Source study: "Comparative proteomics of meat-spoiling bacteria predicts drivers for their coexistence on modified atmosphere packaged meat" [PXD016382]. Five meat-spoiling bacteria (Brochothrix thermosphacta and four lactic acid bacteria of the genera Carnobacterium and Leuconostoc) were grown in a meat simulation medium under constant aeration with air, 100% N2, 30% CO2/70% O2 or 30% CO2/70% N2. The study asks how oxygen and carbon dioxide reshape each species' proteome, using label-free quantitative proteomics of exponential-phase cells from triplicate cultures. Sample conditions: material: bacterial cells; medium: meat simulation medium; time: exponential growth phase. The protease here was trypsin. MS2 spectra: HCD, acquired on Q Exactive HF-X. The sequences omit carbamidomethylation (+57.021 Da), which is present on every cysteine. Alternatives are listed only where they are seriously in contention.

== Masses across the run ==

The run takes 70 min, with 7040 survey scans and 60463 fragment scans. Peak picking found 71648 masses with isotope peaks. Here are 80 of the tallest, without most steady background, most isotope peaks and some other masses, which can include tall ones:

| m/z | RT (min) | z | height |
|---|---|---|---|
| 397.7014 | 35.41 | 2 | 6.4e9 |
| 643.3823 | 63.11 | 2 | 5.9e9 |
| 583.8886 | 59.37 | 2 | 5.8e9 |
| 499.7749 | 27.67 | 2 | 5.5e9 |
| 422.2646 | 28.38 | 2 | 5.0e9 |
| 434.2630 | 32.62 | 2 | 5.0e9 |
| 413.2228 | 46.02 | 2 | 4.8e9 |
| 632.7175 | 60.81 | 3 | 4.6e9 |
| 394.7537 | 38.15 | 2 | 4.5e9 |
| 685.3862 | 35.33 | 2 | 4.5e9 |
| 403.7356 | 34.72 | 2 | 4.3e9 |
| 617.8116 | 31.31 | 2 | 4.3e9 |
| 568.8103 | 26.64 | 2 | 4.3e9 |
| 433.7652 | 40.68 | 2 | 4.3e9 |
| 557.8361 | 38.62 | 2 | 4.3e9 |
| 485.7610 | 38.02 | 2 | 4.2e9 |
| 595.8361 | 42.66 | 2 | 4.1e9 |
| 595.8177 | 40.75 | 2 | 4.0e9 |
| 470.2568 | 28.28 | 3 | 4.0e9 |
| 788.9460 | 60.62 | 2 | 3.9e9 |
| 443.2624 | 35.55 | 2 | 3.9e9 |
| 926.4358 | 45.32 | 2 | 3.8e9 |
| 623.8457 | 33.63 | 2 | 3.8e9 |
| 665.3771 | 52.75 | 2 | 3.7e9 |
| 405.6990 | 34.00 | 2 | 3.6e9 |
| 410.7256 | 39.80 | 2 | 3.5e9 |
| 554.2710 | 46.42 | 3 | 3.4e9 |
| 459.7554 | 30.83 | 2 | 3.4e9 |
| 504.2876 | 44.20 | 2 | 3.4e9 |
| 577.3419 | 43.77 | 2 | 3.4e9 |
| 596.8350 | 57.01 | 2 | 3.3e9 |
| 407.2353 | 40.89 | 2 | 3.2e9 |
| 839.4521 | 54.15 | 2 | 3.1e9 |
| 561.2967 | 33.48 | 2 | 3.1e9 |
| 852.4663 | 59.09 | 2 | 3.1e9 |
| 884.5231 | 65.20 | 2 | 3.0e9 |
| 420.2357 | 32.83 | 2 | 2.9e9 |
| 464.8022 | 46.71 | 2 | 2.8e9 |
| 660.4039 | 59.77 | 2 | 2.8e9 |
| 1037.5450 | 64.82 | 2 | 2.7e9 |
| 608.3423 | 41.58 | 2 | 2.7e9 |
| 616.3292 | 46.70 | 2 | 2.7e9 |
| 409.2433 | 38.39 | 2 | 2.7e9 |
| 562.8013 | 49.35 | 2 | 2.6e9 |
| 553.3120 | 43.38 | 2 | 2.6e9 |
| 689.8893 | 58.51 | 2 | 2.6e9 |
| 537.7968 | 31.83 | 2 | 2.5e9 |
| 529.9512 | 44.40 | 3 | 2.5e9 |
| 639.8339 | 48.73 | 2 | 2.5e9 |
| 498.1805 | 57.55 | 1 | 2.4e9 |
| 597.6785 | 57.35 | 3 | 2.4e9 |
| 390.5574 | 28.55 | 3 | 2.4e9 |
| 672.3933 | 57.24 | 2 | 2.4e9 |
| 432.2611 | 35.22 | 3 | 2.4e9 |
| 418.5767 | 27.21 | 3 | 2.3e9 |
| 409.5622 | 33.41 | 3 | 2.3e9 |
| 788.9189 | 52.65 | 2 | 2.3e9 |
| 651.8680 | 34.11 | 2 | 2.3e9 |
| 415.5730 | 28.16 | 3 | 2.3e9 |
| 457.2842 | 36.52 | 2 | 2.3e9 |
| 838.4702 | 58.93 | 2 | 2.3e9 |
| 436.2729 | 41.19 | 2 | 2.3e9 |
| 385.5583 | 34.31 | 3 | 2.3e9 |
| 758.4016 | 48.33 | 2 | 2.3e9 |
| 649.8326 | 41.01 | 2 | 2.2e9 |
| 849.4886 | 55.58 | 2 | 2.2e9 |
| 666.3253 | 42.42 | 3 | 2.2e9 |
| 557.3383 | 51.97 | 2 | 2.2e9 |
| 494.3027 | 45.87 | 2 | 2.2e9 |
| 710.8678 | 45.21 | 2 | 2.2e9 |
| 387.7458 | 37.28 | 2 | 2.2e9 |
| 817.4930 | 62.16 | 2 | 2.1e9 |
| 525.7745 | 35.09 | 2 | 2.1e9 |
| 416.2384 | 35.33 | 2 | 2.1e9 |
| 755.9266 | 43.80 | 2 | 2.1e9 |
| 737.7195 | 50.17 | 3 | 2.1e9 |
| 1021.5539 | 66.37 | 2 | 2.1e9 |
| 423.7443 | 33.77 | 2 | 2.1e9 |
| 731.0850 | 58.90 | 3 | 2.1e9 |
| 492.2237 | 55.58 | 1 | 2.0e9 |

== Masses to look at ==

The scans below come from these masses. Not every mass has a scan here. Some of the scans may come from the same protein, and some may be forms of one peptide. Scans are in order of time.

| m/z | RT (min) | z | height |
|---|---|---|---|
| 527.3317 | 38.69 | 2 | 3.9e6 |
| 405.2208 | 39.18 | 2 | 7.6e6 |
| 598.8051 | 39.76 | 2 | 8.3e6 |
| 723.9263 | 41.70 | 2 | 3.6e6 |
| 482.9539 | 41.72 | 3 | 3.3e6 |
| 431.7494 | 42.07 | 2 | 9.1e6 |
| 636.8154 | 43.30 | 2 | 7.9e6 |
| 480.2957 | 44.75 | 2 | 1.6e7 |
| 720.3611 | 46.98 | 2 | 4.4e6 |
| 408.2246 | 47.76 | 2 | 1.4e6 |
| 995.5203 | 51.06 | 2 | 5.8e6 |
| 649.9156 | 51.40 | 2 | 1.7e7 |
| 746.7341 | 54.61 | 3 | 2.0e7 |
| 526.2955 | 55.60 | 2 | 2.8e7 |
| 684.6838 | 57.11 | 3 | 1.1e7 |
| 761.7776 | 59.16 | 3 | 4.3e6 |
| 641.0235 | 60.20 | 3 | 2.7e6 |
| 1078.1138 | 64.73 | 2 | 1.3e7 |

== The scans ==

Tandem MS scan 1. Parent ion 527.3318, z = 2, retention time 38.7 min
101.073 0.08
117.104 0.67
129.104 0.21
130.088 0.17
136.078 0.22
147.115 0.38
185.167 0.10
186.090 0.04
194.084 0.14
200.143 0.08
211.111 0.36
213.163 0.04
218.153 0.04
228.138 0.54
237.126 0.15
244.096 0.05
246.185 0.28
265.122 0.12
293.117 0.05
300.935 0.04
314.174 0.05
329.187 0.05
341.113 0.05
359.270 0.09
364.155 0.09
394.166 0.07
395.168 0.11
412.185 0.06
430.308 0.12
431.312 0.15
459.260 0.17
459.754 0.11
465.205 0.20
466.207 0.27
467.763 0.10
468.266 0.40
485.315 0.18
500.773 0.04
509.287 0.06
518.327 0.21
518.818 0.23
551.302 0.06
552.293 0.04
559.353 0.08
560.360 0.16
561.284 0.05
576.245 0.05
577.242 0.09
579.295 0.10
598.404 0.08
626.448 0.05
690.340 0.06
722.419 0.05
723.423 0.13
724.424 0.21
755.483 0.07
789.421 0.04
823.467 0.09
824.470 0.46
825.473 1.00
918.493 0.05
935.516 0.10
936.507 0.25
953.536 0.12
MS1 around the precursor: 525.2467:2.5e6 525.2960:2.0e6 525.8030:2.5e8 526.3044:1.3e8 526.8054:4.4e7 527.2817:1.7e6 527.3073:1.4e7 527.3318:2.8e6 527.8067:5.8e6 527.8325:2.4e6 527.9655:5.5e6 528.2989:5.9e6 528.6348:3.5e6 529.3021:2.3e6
Matched peaks:
ion	m/z
y1	147.12
y6	755.48
b2	186.09
y1-NH3	130.09
precursor-H2O(2+)	518.33
precursor-NH3(2+)	518.82
Best candidate: QGIELRPIK
How sure: very likely

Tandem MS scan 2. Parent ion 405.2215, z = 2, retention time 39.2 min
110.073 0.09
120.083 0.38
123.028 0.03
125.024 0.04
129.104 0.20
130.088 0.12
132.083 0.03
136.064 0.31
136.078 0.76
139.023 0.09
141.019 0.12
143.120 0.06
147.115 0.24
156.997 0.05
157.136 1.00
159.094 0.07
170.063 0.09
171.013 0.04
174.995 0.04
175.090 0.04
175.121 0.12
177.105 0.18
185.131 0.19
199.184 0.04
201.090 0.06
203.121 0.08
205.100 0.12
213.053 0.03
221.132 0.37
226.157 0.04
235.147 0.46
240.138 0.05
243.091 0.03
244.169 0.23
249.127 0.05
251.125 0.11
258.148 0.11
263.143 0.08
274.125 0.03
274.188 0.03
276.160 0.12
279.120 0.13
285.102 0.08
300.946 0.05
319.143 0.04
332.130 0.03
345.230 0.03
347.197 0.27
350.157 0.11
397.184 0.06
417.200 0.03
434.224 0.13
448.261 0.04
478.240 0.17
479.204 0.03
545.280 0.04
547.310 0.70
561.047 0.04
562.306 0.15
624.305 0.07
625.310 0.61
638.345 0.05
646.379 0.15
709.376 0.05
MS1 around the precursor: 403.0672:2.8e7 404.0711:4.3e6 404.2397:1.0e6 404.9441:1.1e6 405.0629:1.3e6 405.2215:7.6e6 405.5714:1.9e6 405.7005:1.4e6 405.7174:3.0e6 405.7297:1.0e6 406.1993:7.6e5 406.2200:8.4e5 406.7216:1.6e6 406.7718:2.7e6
Matched peaks:
ion	m/z
y1	147.12
y2	276.16
y3	347.20
y4	478.24
y5	625.31
b2	185.13
y1-H2O	129.10
y1-NH3	130.09
y2-H2O	258.15
a2	157.14
int. MAE	332.13
int. FMA	350.16
int. FMAE	479.20
imm(F)	120.08
Best candidate: AIFMAEK
How sure: near certain

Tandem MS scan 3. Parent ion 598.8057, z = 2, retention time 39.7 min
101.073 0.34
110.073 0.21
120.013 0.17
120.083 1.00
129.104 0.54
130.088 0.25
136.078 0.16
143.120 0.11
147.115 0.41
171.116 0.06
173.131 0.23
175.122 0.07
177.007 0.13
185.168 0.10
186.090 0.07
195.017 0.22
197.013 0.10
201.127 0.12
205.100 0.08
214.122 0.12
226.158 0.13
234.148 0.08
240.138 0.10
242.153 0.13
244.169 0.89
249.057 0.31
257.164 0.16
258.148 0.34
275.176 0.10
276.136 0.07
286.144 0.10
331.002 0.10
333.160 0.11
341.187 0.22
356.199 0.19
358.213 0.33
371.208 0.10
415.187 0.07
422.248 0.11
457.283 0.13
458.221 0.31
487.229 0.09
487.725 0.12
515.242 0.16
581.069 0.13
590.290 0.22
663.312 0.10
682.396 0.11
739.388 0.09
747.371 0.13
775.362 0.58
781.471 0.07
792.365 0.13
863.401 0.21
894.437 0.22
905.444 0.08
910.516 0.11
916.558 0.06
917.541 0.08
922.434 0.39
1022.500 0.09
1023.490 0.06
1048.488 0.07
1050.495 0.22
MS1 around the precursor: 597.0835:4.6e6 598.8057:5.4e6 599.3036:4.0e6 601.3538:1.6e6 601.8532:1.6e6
Matched peaks:
ion	m/z
y1	147.12
y2	275.18
y3	422.25
y6	739.39
b3	458.22
b4	515.24
b6	775.36
b7	922.43
b8	1050.50
y1-H2O	129.10
y1-NH3	130.09
y2-H2O	257.16
y2-NH3	258.15
a6	747.37
a7	894.44
a8	1022.50
precursor-NH3(2+)	590.29
imm(Q)	101.07
imm(F)	120.08
imm(Y)	136.08
Best candidate: RWDGPYFQK
How sure: near certain

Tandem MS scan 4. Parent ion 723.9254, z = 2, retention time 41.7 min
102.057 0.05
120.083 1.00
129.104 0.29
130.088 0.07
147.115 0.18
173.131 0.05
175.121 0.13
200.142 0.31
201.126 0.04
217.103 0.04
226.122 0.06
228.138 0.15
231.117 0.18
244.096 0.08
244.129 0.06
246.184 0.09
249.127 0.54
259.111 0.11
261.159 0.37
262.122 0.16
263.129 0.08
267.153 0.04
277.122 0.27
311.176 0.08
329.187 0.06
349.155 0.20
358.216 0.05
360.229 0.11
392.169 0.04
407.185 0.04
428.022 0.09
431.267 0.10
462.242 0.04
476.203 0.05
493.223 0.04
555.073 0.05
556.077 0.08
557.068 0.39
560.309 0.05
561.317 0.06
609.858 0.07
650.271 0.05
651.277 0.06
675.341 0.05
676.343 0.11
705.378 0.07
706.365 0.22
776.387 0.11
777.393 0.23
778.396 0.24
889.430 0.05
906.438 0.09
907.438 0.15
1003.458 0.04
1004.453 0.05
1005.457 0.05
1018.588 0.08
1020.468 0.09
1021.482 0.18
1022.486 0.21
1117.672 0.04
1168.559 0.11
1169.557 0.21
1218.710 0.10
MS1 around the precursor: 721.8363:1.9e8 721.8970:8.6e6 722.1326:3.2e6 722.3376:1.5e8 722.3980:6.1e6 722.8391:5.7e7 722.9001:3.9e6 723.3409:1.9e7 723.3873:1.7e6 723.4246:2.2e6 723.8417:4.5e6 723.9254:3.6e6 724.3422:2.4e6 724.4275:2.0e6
Matched peaks:
ion	m/z
y1	147.12
y2	246.18
y9	1018.59
y11	1218.71
y11(2+)	609.86
b2	228.14
b3	329.19
y1-H2O	129.10
y1-NH3	130.09
b3-H2O	311.18
a2	200.14
Best candidate: NITVTDKDSLIVK at M+1
How sure: likely

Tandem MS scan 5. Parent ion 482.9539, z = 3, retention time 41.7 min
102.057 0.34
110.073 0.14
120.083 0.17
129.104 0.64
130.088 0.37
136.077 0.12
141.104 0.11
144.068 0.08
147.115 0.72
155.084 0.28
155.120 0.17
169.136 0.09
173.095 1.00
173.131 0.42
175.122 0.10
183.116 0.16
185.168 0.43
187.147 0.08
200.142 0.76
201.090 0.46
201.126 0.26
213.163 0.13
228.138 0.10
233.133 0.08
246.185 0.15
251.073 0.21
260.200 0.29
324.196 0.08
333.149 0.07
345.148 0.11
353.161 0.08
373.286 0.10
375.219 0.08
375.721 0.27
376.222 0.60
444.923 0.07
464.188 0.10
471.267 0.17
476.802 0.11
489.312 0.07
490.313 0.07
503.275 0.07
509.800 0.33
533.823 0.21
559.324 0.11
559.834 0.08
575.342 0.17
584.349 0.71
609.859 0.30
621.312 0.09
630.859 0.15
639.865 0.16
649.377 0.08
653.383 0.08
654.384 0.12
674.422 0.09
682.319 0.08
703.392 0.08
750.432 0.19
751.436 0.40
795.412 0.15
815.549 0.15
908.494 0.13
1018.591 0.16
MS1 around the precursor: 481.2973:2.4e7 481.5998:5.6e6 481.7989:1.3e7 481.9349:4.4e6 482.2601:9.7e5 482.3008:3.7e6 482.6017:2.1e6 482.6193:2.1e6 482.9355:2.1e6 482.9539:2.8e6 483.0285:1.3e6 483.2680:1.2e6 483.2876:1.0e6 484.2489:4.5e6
Matched peaks:
ion	m/z
y1	147.12
y2	246.19
y6	674.42
y9	1018.59
y9(2+)	509.80
y11(2+)	609.86
b2	228.14
y1-H2O	129.10
y1-NH3	130.09
a2	200.14
Best candidate: NITVTDKDSLIVK at M+1
How sure: near certain

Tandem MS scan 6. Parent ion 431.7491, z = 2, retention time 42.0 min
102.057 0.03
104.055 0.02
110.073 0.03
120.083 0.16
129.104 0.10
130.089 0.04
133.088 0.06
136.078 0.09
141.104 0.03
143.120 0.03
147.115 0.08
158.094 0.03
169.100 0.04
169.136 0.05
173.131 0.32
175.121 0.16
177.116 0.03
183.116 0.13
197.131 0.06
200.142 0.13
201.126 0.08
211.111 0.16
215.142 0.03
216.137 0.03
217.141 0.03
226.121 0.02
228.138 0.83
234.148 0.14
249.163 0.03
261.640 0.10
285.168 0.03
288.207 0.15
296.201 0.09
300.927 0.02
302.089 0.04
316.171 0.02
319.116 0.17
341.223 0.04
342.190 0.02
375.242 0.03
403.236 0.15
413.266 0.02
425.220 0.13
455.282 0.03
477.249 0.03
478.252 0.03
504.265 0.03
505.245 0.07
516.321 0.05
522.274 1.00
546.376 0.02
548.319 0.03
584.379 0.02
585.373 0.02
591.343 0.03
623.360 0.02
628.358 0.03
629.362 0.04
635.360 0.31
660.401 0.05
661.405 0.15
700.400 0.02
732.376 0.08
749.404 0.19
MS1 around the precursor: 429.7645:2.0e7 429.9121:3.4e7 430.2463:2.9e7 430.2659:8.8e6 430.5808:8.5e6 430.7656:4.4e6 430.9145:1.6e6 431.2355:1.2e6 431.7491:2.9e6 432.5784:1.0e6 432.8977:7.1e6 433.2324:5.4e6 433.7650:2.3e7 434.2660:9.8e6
Matched peaks:
ion	m/z
y1	175.12
y3	425.22
y4	522.27
y4(2+)	261.64
y5	635.36
y6	749.40
b2	228.14
b3	341.22
y1-NH3	158.09
y4-H2O	504.27
y4-NH3	505.25
y6-NH3	732.38
b2-NH3	211.11
a2	200.14
imm(Y)	136.08
Best candidate: LNLPSYR
How sure: near certain

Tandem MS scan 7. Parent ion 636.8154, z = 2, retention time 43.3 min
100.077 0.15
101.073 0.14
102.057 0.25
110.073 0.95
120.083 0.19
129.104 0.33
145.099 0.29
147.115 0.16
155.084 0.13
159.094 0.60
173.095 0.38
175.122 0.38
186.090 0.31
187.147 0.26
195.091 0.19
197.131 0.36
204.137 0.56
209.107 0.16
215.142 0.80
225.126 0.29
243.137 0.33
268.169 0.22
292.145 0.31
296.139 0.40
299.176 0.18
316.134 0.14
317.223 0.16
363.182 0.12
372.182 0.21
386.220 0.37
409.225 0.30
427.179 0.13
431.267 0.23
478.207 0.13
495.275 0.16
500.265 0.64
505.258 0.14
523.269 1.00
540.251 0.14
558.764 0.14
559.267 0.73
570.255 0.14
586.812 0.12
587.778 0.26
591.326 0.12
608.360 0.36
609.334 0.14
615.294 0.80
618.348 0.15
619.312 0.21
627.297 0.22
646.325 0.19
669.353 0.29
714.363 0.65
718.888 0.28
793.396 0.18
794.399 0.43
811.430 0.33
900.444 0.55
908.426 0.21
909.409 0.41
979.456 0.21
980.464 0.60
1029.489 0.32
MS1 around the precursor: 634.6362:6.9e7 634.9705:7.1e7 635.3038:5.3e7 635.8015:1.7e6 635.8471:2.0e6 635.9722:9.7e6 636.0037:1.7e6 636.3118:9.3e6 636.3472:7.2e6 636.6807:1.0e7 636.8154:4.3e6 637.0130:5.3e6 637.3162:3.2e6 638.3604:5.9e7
Matched peaks:
ion	m/z
y1	175.12
y3	386.22
y4	500.27
y5	615.29
y6	714.36
y7	900.44
y8	1029.49
b2	243.14
b3	372.18
b2-H2O	225.13
b4-H2O	540.25
a1	102.06
a2	215.14
imm(W)	159.09
Best candidate: ELEWVDNPNR at M+1
How sure: near certain

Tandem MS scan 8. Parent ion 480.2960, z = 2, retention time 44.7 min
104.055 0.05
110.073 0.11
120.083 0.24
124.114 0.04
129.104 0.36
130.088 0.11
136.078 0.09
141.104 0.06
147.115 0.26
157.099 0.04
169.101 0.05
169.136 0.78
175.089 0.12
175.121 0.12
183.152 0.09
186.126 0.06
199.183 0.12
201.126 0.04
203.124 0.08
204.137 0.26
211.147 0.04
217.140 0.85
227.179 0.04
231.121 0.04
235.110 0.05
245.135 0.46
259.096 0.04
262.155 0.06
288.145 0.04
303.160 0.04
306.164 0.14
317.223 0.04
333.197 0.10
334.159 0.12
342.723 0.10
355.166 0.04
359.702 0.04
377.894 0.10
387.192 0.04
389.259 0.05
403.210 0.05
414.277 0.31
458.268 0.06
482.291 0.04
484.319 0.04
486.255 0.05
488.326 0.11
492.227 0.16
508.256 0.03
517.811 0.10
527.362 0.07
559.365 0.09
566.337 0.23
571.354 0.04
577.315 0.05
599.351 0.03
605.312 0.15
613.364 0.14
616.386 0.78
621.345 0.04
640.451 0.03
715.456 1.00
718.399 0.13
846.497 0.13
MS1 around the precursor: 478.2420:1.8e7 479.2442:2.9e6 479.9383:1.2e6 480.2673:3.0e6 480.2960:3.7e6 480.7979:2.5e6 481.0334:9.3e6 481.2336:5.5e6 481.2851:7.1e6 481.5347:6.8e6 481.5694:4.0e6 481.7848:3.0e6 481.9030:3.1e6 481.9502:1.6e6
Matched peaks:
ion	m/z
y1	175.12
y4	488.33
y5	559.37
y6	616.39
y7	715.46
y8	846.50
b2	245.14
a2	217.14
imm(M)	104.06
Best candidate: LMVGATIVR
How sure: near certain

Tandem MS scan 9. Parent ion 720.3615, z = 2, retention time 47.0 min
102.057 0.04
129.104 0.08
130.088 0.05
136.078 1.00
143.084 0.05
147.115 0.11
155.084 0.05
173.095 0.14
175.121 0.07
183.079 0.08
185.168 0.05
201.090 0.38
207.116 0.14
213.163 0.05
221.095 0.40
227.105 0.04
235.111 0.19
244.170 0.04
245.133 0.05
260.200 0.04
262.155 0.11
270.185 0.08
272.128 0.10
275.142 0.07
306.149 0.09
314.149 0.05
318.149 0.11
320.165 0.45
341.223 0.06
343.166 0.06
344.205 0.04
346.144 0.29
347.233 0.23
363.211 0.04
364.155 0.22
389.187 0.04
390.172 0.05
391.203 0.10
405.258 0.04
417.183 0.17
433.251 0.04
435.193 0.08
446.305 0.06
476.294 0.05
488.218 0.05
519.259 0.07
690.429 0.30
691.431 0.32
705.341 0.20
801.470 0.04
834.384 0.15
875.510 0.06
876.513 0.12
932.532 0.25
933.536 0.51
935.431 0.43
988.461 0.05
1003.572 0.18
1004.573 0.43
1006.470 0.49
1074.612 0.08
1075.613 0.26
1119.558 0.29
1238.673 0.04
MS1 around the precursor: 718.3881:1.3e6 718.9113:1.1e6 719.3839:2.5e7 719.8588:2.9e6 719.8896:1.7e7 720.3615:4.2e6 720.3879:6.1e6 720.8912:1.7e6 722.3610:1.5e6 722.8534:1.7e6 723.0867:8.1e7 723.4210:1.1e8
Matched peaks:
ion	m/z
y1	175.12
y2	262.16
y3	391.20
y4	519.26
y5	705.34
y6	834.38
y7	935.43
y8	1006.47
y9	1119.56
b2	221.10
b3	320.17
b4	433.25
y8-H2O	988.46
a4	405.26
int. GVL	270.19
int. GVLA	341.22
int. TEW	417.18
int. ATEW	488.22
imm(E)	102.06
imm(Y)	136.08
Best candidate: YGVLATEWQESR at M+1
How sure: near certain

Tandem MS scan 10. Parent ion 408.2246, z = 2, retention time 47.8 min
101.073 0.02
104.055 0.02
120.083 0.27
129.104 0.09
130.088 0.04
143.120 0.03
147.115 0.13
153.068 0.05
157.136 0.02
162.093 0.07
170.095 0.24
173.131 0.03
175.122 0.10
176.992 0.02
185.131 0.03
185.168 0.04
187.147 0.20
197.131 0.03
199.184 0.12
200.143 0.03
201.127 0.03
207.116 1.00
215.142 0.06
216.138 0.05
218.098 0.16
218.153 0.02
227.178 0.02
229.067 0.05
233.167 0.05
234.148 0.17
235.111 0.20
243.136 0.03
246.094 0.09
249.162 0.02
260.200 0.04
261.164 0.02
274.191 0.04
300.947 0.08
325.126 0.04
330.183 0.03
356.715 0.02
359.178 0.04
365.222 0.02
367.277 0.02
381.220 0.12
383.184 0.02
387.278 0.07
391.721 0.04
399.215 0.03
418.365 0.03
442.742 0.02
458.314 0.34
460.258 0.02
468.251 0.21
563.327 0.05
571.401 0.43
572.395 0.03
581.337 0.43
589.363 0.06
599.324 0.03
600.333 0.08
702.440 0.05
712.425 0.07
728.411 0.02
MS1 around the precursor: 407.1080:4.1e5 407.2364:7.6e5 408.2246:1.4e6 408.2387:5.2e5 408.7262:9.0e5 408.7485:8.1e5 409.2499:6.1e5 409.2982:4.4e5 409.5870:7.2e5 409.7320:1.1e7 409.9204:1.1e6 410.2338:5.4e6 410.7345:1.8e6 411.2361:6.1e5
Matched peaks:
ion	m/z
y1	147.12
y2	234.15
y3	381.22
y4	468.25
y5	581.34
y6	728.41
b2	235.11
y1-H2O	129.10
y1-NH3	130.09
y2-H2O	216.14
y5-H2O	563.33
b3-H2O	330.18
a2	207.12
precursor-H2O(2+)	399.22
int. LS-CO	173.13
int. LS	201.13
int. FL-CO	233.17
int. FL	261.16
imm(F)	120.08
Best candidate: SFLSFSK
How sure: near certain

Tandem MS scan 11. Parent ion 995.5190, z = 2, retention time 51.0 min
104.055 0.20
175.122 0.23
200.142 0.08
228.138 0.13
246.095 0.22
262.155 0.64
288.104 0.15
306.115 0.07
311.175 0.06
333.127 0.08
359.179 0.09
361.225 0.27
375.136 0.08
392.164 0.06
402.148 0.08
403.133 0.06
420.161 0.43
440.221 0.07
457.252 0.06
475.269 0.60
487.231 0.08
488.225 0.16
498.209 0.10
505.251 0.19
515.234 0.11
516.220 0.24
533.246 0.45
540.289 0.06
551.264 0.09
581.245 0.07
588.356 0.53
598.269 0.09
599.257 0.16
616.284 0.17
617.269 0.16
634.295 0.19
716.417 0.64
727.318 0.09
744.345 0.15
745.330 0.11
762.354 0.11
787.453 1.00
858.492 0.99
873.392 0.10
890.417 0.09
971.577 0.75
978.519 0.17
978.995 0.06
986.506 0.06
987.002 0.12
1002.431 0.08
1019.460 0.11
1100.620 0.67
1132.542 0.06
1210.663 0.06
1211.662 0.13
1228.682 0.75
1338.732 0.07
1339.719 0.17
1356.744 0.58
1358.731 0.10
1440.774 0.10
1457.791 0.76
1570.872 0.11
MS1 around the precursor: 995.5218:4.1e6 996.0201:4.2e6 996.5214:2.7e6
Matched peaks:
ion	m/z
y1	175.12
y2	262.16
y3	361.23
y4	475.27
y5	588.36
y6	716.42
y7	787.45
y8	858.49
y9	971.58
y10	1100.62
y11	1228.68
y12	1356.74
y13	1457.79
y14	1570.87
b3	306.12
b4	420.16
b5	533.25
b6	634.30
b7	762.35
b8	890.42
b9	1019.46
b10	1132.54
y11-H2O	1210.66
y11-NH3	1211.66
y12-H2O	1338.73
y12-NH3	1339.72
y13-NH3	1440.77
b3-H2O	288.10
b4-H2O	402.15
b4-NH3	403.13
b5-H2O	515.23
b5-NH3	516.22
b6-H2O	616.28
b6-NH3	617.27
b7-H2O	744.35
b7-NH3	745.33
b8-NH3	873.39
b9-NH3	1002.43
a4	392.16
a5	505.25
precursor-H2O(2+)	986.51
precursor-NH3(2+)	987.00
int. NL-CO	200.14
int. NL	228.14
int. MN	246.10
int. SMN	333.13
int. MNL	359.18
imm(M)	104.06
Best candidate: SSMNLTQQELAAQLNVSR
How sure: near certain

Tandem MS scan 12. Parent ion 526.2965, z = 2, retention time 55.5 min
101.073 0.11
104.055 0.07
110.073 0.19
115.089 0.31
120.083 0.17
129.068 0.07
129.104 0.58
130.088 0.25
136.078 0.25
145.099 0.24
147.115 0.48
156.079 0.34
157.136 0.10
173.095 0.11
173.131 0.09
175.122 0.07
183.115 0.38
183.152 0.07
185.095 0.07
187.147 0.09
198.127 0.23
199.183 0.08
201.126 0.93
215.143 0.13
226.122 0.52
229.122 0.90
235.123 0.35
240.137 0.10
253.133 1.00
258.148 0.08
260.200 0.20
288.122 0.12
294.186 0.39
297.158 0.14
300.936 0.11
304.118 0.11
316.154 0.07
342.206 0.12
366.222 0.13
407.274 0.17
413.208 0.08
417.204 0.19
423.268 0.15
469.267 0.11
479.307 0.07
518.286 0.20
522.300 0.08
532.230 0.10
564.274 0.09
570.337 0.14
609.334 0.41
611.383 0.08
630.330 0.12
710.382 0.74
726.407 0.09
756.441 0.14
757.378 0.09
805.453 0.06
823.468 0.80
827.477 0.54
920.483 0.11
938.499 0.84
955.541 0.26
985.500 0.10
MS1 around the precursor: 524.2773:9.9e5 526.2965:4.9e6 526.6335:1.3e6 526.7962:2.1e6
Matched peaks:
ion	m/z
y1	147.12
y2	294.19
y3	407.27
y4	522.30
y5	609.33
y6	710.38
y7	823.47
y8	938.50
b2	229.12
b3	342.21
y1-H2O	129.10
y1-NH3	130.09
y7-H2O	805.45
y8-H2O	920.48
a2	201.13
int. LT-CO	187.15
int. LT	215.14
int. TSD	304.12
int. SDI	316.15
int. DLTS	417.20
imm(F)	120.08
Best candidate: LDLTSDIFK
How sure: near certain

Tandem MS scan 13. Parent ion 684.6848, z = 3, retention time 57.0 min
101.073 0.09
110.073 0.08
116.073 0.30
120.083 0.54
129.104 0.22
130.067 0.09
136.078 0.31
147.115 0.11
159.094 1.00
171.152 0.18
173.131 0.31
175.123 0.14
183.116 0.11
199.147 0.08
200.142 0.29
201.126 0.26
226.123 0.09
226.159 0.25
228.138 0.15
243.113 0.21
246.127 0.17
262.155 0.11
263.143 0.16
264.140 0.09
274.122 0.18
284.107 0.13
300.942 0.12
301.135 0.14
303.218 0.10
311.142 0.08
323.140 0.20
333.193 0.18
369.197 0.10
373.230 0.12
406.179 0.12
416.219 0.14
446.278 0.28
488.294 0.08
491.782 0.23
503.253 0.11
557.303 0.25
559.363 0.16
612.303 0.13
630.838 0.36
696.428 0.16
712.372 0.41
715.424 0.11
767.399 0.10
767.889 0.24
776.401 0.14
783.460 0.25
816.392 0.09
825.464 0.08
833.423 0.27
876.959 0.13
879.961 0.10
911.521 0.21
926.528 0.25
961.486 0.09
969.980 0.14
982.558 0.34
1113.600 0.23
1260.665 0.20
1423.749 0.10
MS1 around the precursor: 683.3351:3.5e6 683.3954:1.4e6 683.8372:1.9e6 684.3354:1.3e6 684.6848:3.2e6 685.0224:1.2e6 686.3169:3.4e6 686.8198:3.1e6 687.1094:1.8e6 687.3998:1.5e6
Matched peaks:
ion	m/z
y1	175.12
y2	262.16
y3	333.19
y4	446.28
y5	559.36
y6	696.43
y7	783.46
y8	911.52
y9	982.56
y9(2+)	491.78
y10	1113.60
y10(2+)	557.30
y11	1260.67
y11(2+)	630.84
y12(2+)	712.37
y13(2+)	776.40
y14(2+)	833.42
y16(2+)	969.98
b2	201.13
y13-H2O(2+)	767.40
y13-NH3(2+)	767.89
b2-H2O	183.12
b3-H2O	369.20
a2	173.13
int. NQ	243.11
int. SW-CO	246.13
int. SW	274.12
int. WN	301.14
int. YF	311.14
int. NQY	406.18
imm(Q)	101.07
imm(H)	110.07
imm(F)	120.08
imm(Y)	136.08
imm(W)	159.09
Best candidate: ISWNQYFMAQSHLLASR
How sure: near certain

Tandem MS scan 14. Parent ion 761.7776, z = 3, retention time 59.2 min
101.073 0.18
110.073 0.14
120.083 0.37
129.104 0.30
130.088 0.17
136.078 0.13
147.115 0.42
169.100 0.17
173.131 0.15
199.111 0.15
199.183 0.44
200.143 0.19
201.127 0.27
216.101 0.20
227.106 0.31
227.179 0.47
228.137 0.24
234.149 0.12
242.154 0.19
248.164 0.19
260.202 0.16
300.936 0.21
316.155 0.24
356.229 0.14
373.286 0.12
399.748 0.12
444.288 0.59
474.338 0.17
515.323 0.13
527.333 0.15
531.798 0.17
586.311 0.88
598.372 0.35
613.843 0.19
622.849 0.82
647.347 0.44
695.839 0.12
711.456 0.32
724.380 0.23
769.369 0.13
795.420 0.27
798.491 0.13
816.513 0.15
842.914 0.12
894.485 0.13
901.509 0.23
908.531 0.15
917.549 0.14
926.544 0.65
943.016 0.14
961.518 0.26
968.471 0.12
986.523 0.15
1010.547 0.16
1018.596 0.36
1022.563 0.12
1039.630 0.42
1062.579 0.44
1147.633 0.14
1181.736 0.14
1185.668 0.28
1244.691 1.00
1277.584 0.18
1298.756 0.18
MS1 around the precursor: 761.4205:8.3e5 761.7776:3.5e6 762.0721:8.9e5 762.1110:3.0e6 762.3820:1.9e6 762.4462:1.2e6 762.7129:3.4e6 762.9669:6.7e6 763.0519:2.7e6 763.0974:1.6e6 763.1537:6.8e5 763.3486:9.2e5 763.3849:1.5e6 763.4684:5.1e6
Matched peaks:
ion	m/z
y1	147.12
y2	260.20
y3	373.29
y4	474.34
y8	917.55
y9	1018.60
y10	1147.63
y11	1244.69
y11(2+)	622.85
b7	711.46
b7(2+)	356.23
b8	798.49
b8(2+)	399.75
b9	926.54
b10	1039.63
y1-H2O	129.10
y1-NH3	130.09
y11-H2O(2+)	613.84
b2-NH3	227.11
b9-H2O	908.53
imm(Q)	101.07
Best candidate: KDVLAALSQLPETTENVTLIK
How sure: very likely

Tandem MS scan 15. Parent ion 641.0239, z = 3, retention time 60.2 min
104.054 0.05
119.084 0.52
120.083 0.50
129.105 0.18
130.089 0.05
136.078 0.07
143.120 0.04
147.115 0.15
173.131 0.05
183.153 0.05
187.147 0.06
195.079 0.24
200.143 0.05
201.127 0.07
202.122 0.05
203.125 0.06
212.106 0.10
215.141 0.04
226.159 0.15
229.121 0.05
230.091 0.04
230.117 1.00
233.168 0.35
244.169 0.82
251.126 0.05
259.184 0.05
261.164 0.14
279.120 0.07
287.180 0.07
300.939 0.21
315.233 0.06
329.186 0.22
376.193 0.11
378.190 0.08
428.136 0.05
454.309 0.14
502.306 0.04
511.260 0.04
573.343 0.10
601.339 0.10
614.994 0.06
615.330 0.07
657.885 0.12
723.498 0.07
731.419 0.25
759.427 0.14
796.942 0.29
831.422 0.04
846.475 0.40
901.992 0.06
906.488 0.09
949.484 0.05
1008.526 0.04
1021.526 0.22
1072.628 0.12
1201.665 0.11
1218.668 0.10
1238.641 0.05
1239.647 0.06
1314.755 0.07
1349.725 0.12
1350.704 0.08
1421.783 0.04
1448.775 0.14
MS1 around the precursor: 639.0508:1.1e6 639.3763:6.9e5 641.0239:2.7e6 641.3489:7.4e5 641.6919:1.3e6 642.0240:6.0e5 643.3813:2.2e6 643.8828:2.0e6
Matched peaks:
ion	m/z
y1	147.12
y2	244.17
y4	454.31
y6	723.50
y9	1072.63
y10	1201.67
y10(2+)	601.34
y11	1314.76
y11(2+)	657.89
y12(2+)	731.42
y13(2+)	796.94
y14(2+)	846.48
b2	230.12
b3	329.19
y1-H2O	129.11
y1-NH3	130.09
y2-H2O	226.16
y15-NH3(2+)	901.99
b2-H2O	212.11
b7-H2O	831.42
a2	202.12
int. FL-CO	233.17
int. MF-CO	251.13
int. FL	261.16
int. MF	279.12
int. VMF	378.19
imm(M)	104.05
imm(F)	120.08
Best candidate: TQVMFLESFDRIPLPK
How sure: near certain

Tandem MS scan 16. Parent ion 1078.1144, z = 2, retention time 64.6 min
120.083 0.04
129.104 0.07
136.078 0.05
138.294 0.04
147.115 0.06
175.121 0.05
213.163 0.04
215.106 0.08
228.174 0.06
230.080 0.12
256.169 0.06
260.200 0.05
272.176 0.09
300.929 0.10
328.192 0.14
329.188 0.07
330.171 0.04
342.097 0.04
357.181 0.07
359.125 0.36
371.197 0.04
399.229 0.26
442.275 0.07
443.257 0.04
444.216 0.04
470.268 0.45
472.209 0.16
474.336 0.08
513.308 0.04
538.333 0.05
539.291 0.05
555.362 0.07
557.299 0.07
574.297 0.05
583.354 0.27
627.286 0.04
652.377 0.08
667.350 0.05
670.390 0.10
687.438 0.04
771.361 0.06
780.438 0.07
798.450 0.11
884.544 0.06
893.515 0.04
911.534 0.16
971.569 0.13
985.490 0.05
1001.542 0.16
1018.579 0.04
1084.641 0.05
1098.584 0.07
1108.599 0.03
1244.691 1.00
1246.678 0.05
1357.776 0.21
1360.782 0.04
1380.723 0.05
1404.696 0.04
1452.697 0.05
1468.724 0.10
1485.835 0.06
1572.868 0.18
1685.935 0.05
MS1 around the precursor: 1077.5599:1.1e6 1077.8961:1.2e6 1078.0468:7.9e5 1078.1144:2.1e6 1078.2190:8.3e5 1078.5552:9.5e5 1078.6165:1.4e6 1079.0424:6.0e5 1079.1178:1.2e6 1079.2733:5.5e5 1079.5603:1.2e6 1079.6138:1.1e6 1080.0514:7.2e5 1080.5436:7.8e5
Compared with scan 14, the neutral mass is about 128.10 Da lighter. Shared peaks include scan 14's y1, y2, y4, y9 and y11. Shifted by that mass: that scan's b7 to 583.35 (b6 here), b8 to 670.39 (b7 here), b9 to 798.45 (b8 here), b10 to 911.53 (b9 here).
Matched peaks:
ion	m/z
y1	147.12
y2	260.20
y4	474.34
y9	1018.58
y11	1244.69
y12	1357.78
y13	1485.84
y14	1572.87
y15	1685.94
b2	215.11
b3	328.19
b4	399.23
b5	470.27
b6	583.35
b7	670.39
b8	798.45
b9	911.53
y1-H2O	129.10
b7-H2O	652.38
b8-H2O	780.44
b9-H2O	893.52
a5	442.28
int. VL	213.16
int. LAA	256.17
int. LSQ	329.19
int. TENV	444.22
Best candidate: DVLAALSQLPETTENVTLIK
How sure: near certain

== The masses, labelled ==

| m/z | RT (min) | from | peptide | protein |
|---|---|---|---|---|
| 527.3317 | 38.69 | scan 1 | QGIELRPIK | N-acetyltransferase (A0A1D2KW54) |
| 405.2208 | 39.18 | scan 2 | AIFMAEK | N-acetyltransferase (A0A1D2KW54) |
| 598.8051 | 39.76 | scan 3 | RWDGPYFQK | N-acetyltransferase (A0A1D2KW54) |
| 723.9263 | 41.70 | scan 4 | NITVTDKDSLIVK at M+1 (uncertain) | XRE family transcriptional regulator (A0A1D2M0A2), if the peptide is right |
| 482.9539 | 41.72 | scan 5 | NITVTDKDSLIVK at M+1 | XRE family transcriptional regulator (A0A1D2M0A2) |
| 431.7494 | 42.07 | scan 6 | LNLPSYR | XRE family transcriptional regulator (A0A1D2M0A2) |
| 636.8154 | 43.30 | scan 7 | ELEWVDNPNR at M+1 | N-acetyltransferase (A0A1D2KW54) |
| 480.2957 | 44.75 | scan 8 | LMVGATIVR | ComE operon protein 2 (A0A291KHQ2) |
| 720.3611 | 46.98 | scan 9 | YGVLATEWQESR at M+1 | N-acetyltransferase (A0A1D2KW54) |
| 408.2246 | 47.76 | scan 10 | SFLSFSK | Putative membrane hydrolase (YfhP) (A0A2X0QKC4) |
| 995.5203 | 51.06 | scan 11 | SSMNLTQQELAAQLNVSR | XRE family transcriptional regulator (A0A1D2M0A2) |
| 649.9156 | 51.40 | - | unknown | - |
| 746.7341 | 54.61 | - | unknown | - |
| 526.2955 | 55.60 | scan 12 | LDLTSDIFK | XRE family transcriptional regulator (A0A1D2M0A2) |
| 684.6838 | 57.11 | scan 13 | ISWNQYFMAQSHLLASR | ComE operon protein 2 (A0A291KHQ2) |
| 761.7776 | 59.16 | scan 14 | KDVLAALSQLPETTENVTLIK | ComE operon protein 2 (A0A291KHQ2) |
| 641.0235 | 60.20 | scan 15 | TQVMFLESFDRIPLPK | Putative membrane hydrolase (YfhP) (A0A2X0QKC4) |
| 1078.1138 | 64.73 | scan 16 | DVLAALSQLPETTENVTLIK | ComE operon protein 2 (A0A291KHQ2) |

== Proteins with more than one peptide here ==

- Scans 1, 2, 3, 7 and 9: 5 peptides of N-acetyltransferase (CNY62_11580, A0A1D2KW54). These scans cover residues 4-12, 33-41, 47-63 and 169-180 of its 181 residues.
- Scans 5, 6, 11 and 12: 4 peptides of XRE family transcriptional regulator (CNY62_06040, A0A1D2M0A2). These scans cover residues 12-29, 121-140 and 177-185 of its 206 residues. Scan 4 may belong here too.
- Scans 8, 13, 14 and 16: 4 peptides of ComE operon protein 2 (BTBSAS_110022, A0A291KHQ2). These scans cover residues 4-20, 26-34 and 155-175 of its 181 residues.
- Scans 10 and 15: 2 peptides of Putative membrane hydrolase (YfhP) (BTBSAS_260005, A0A2X0QKC4). These scans cover residues 225-240 and 256-262 of its 330 residues.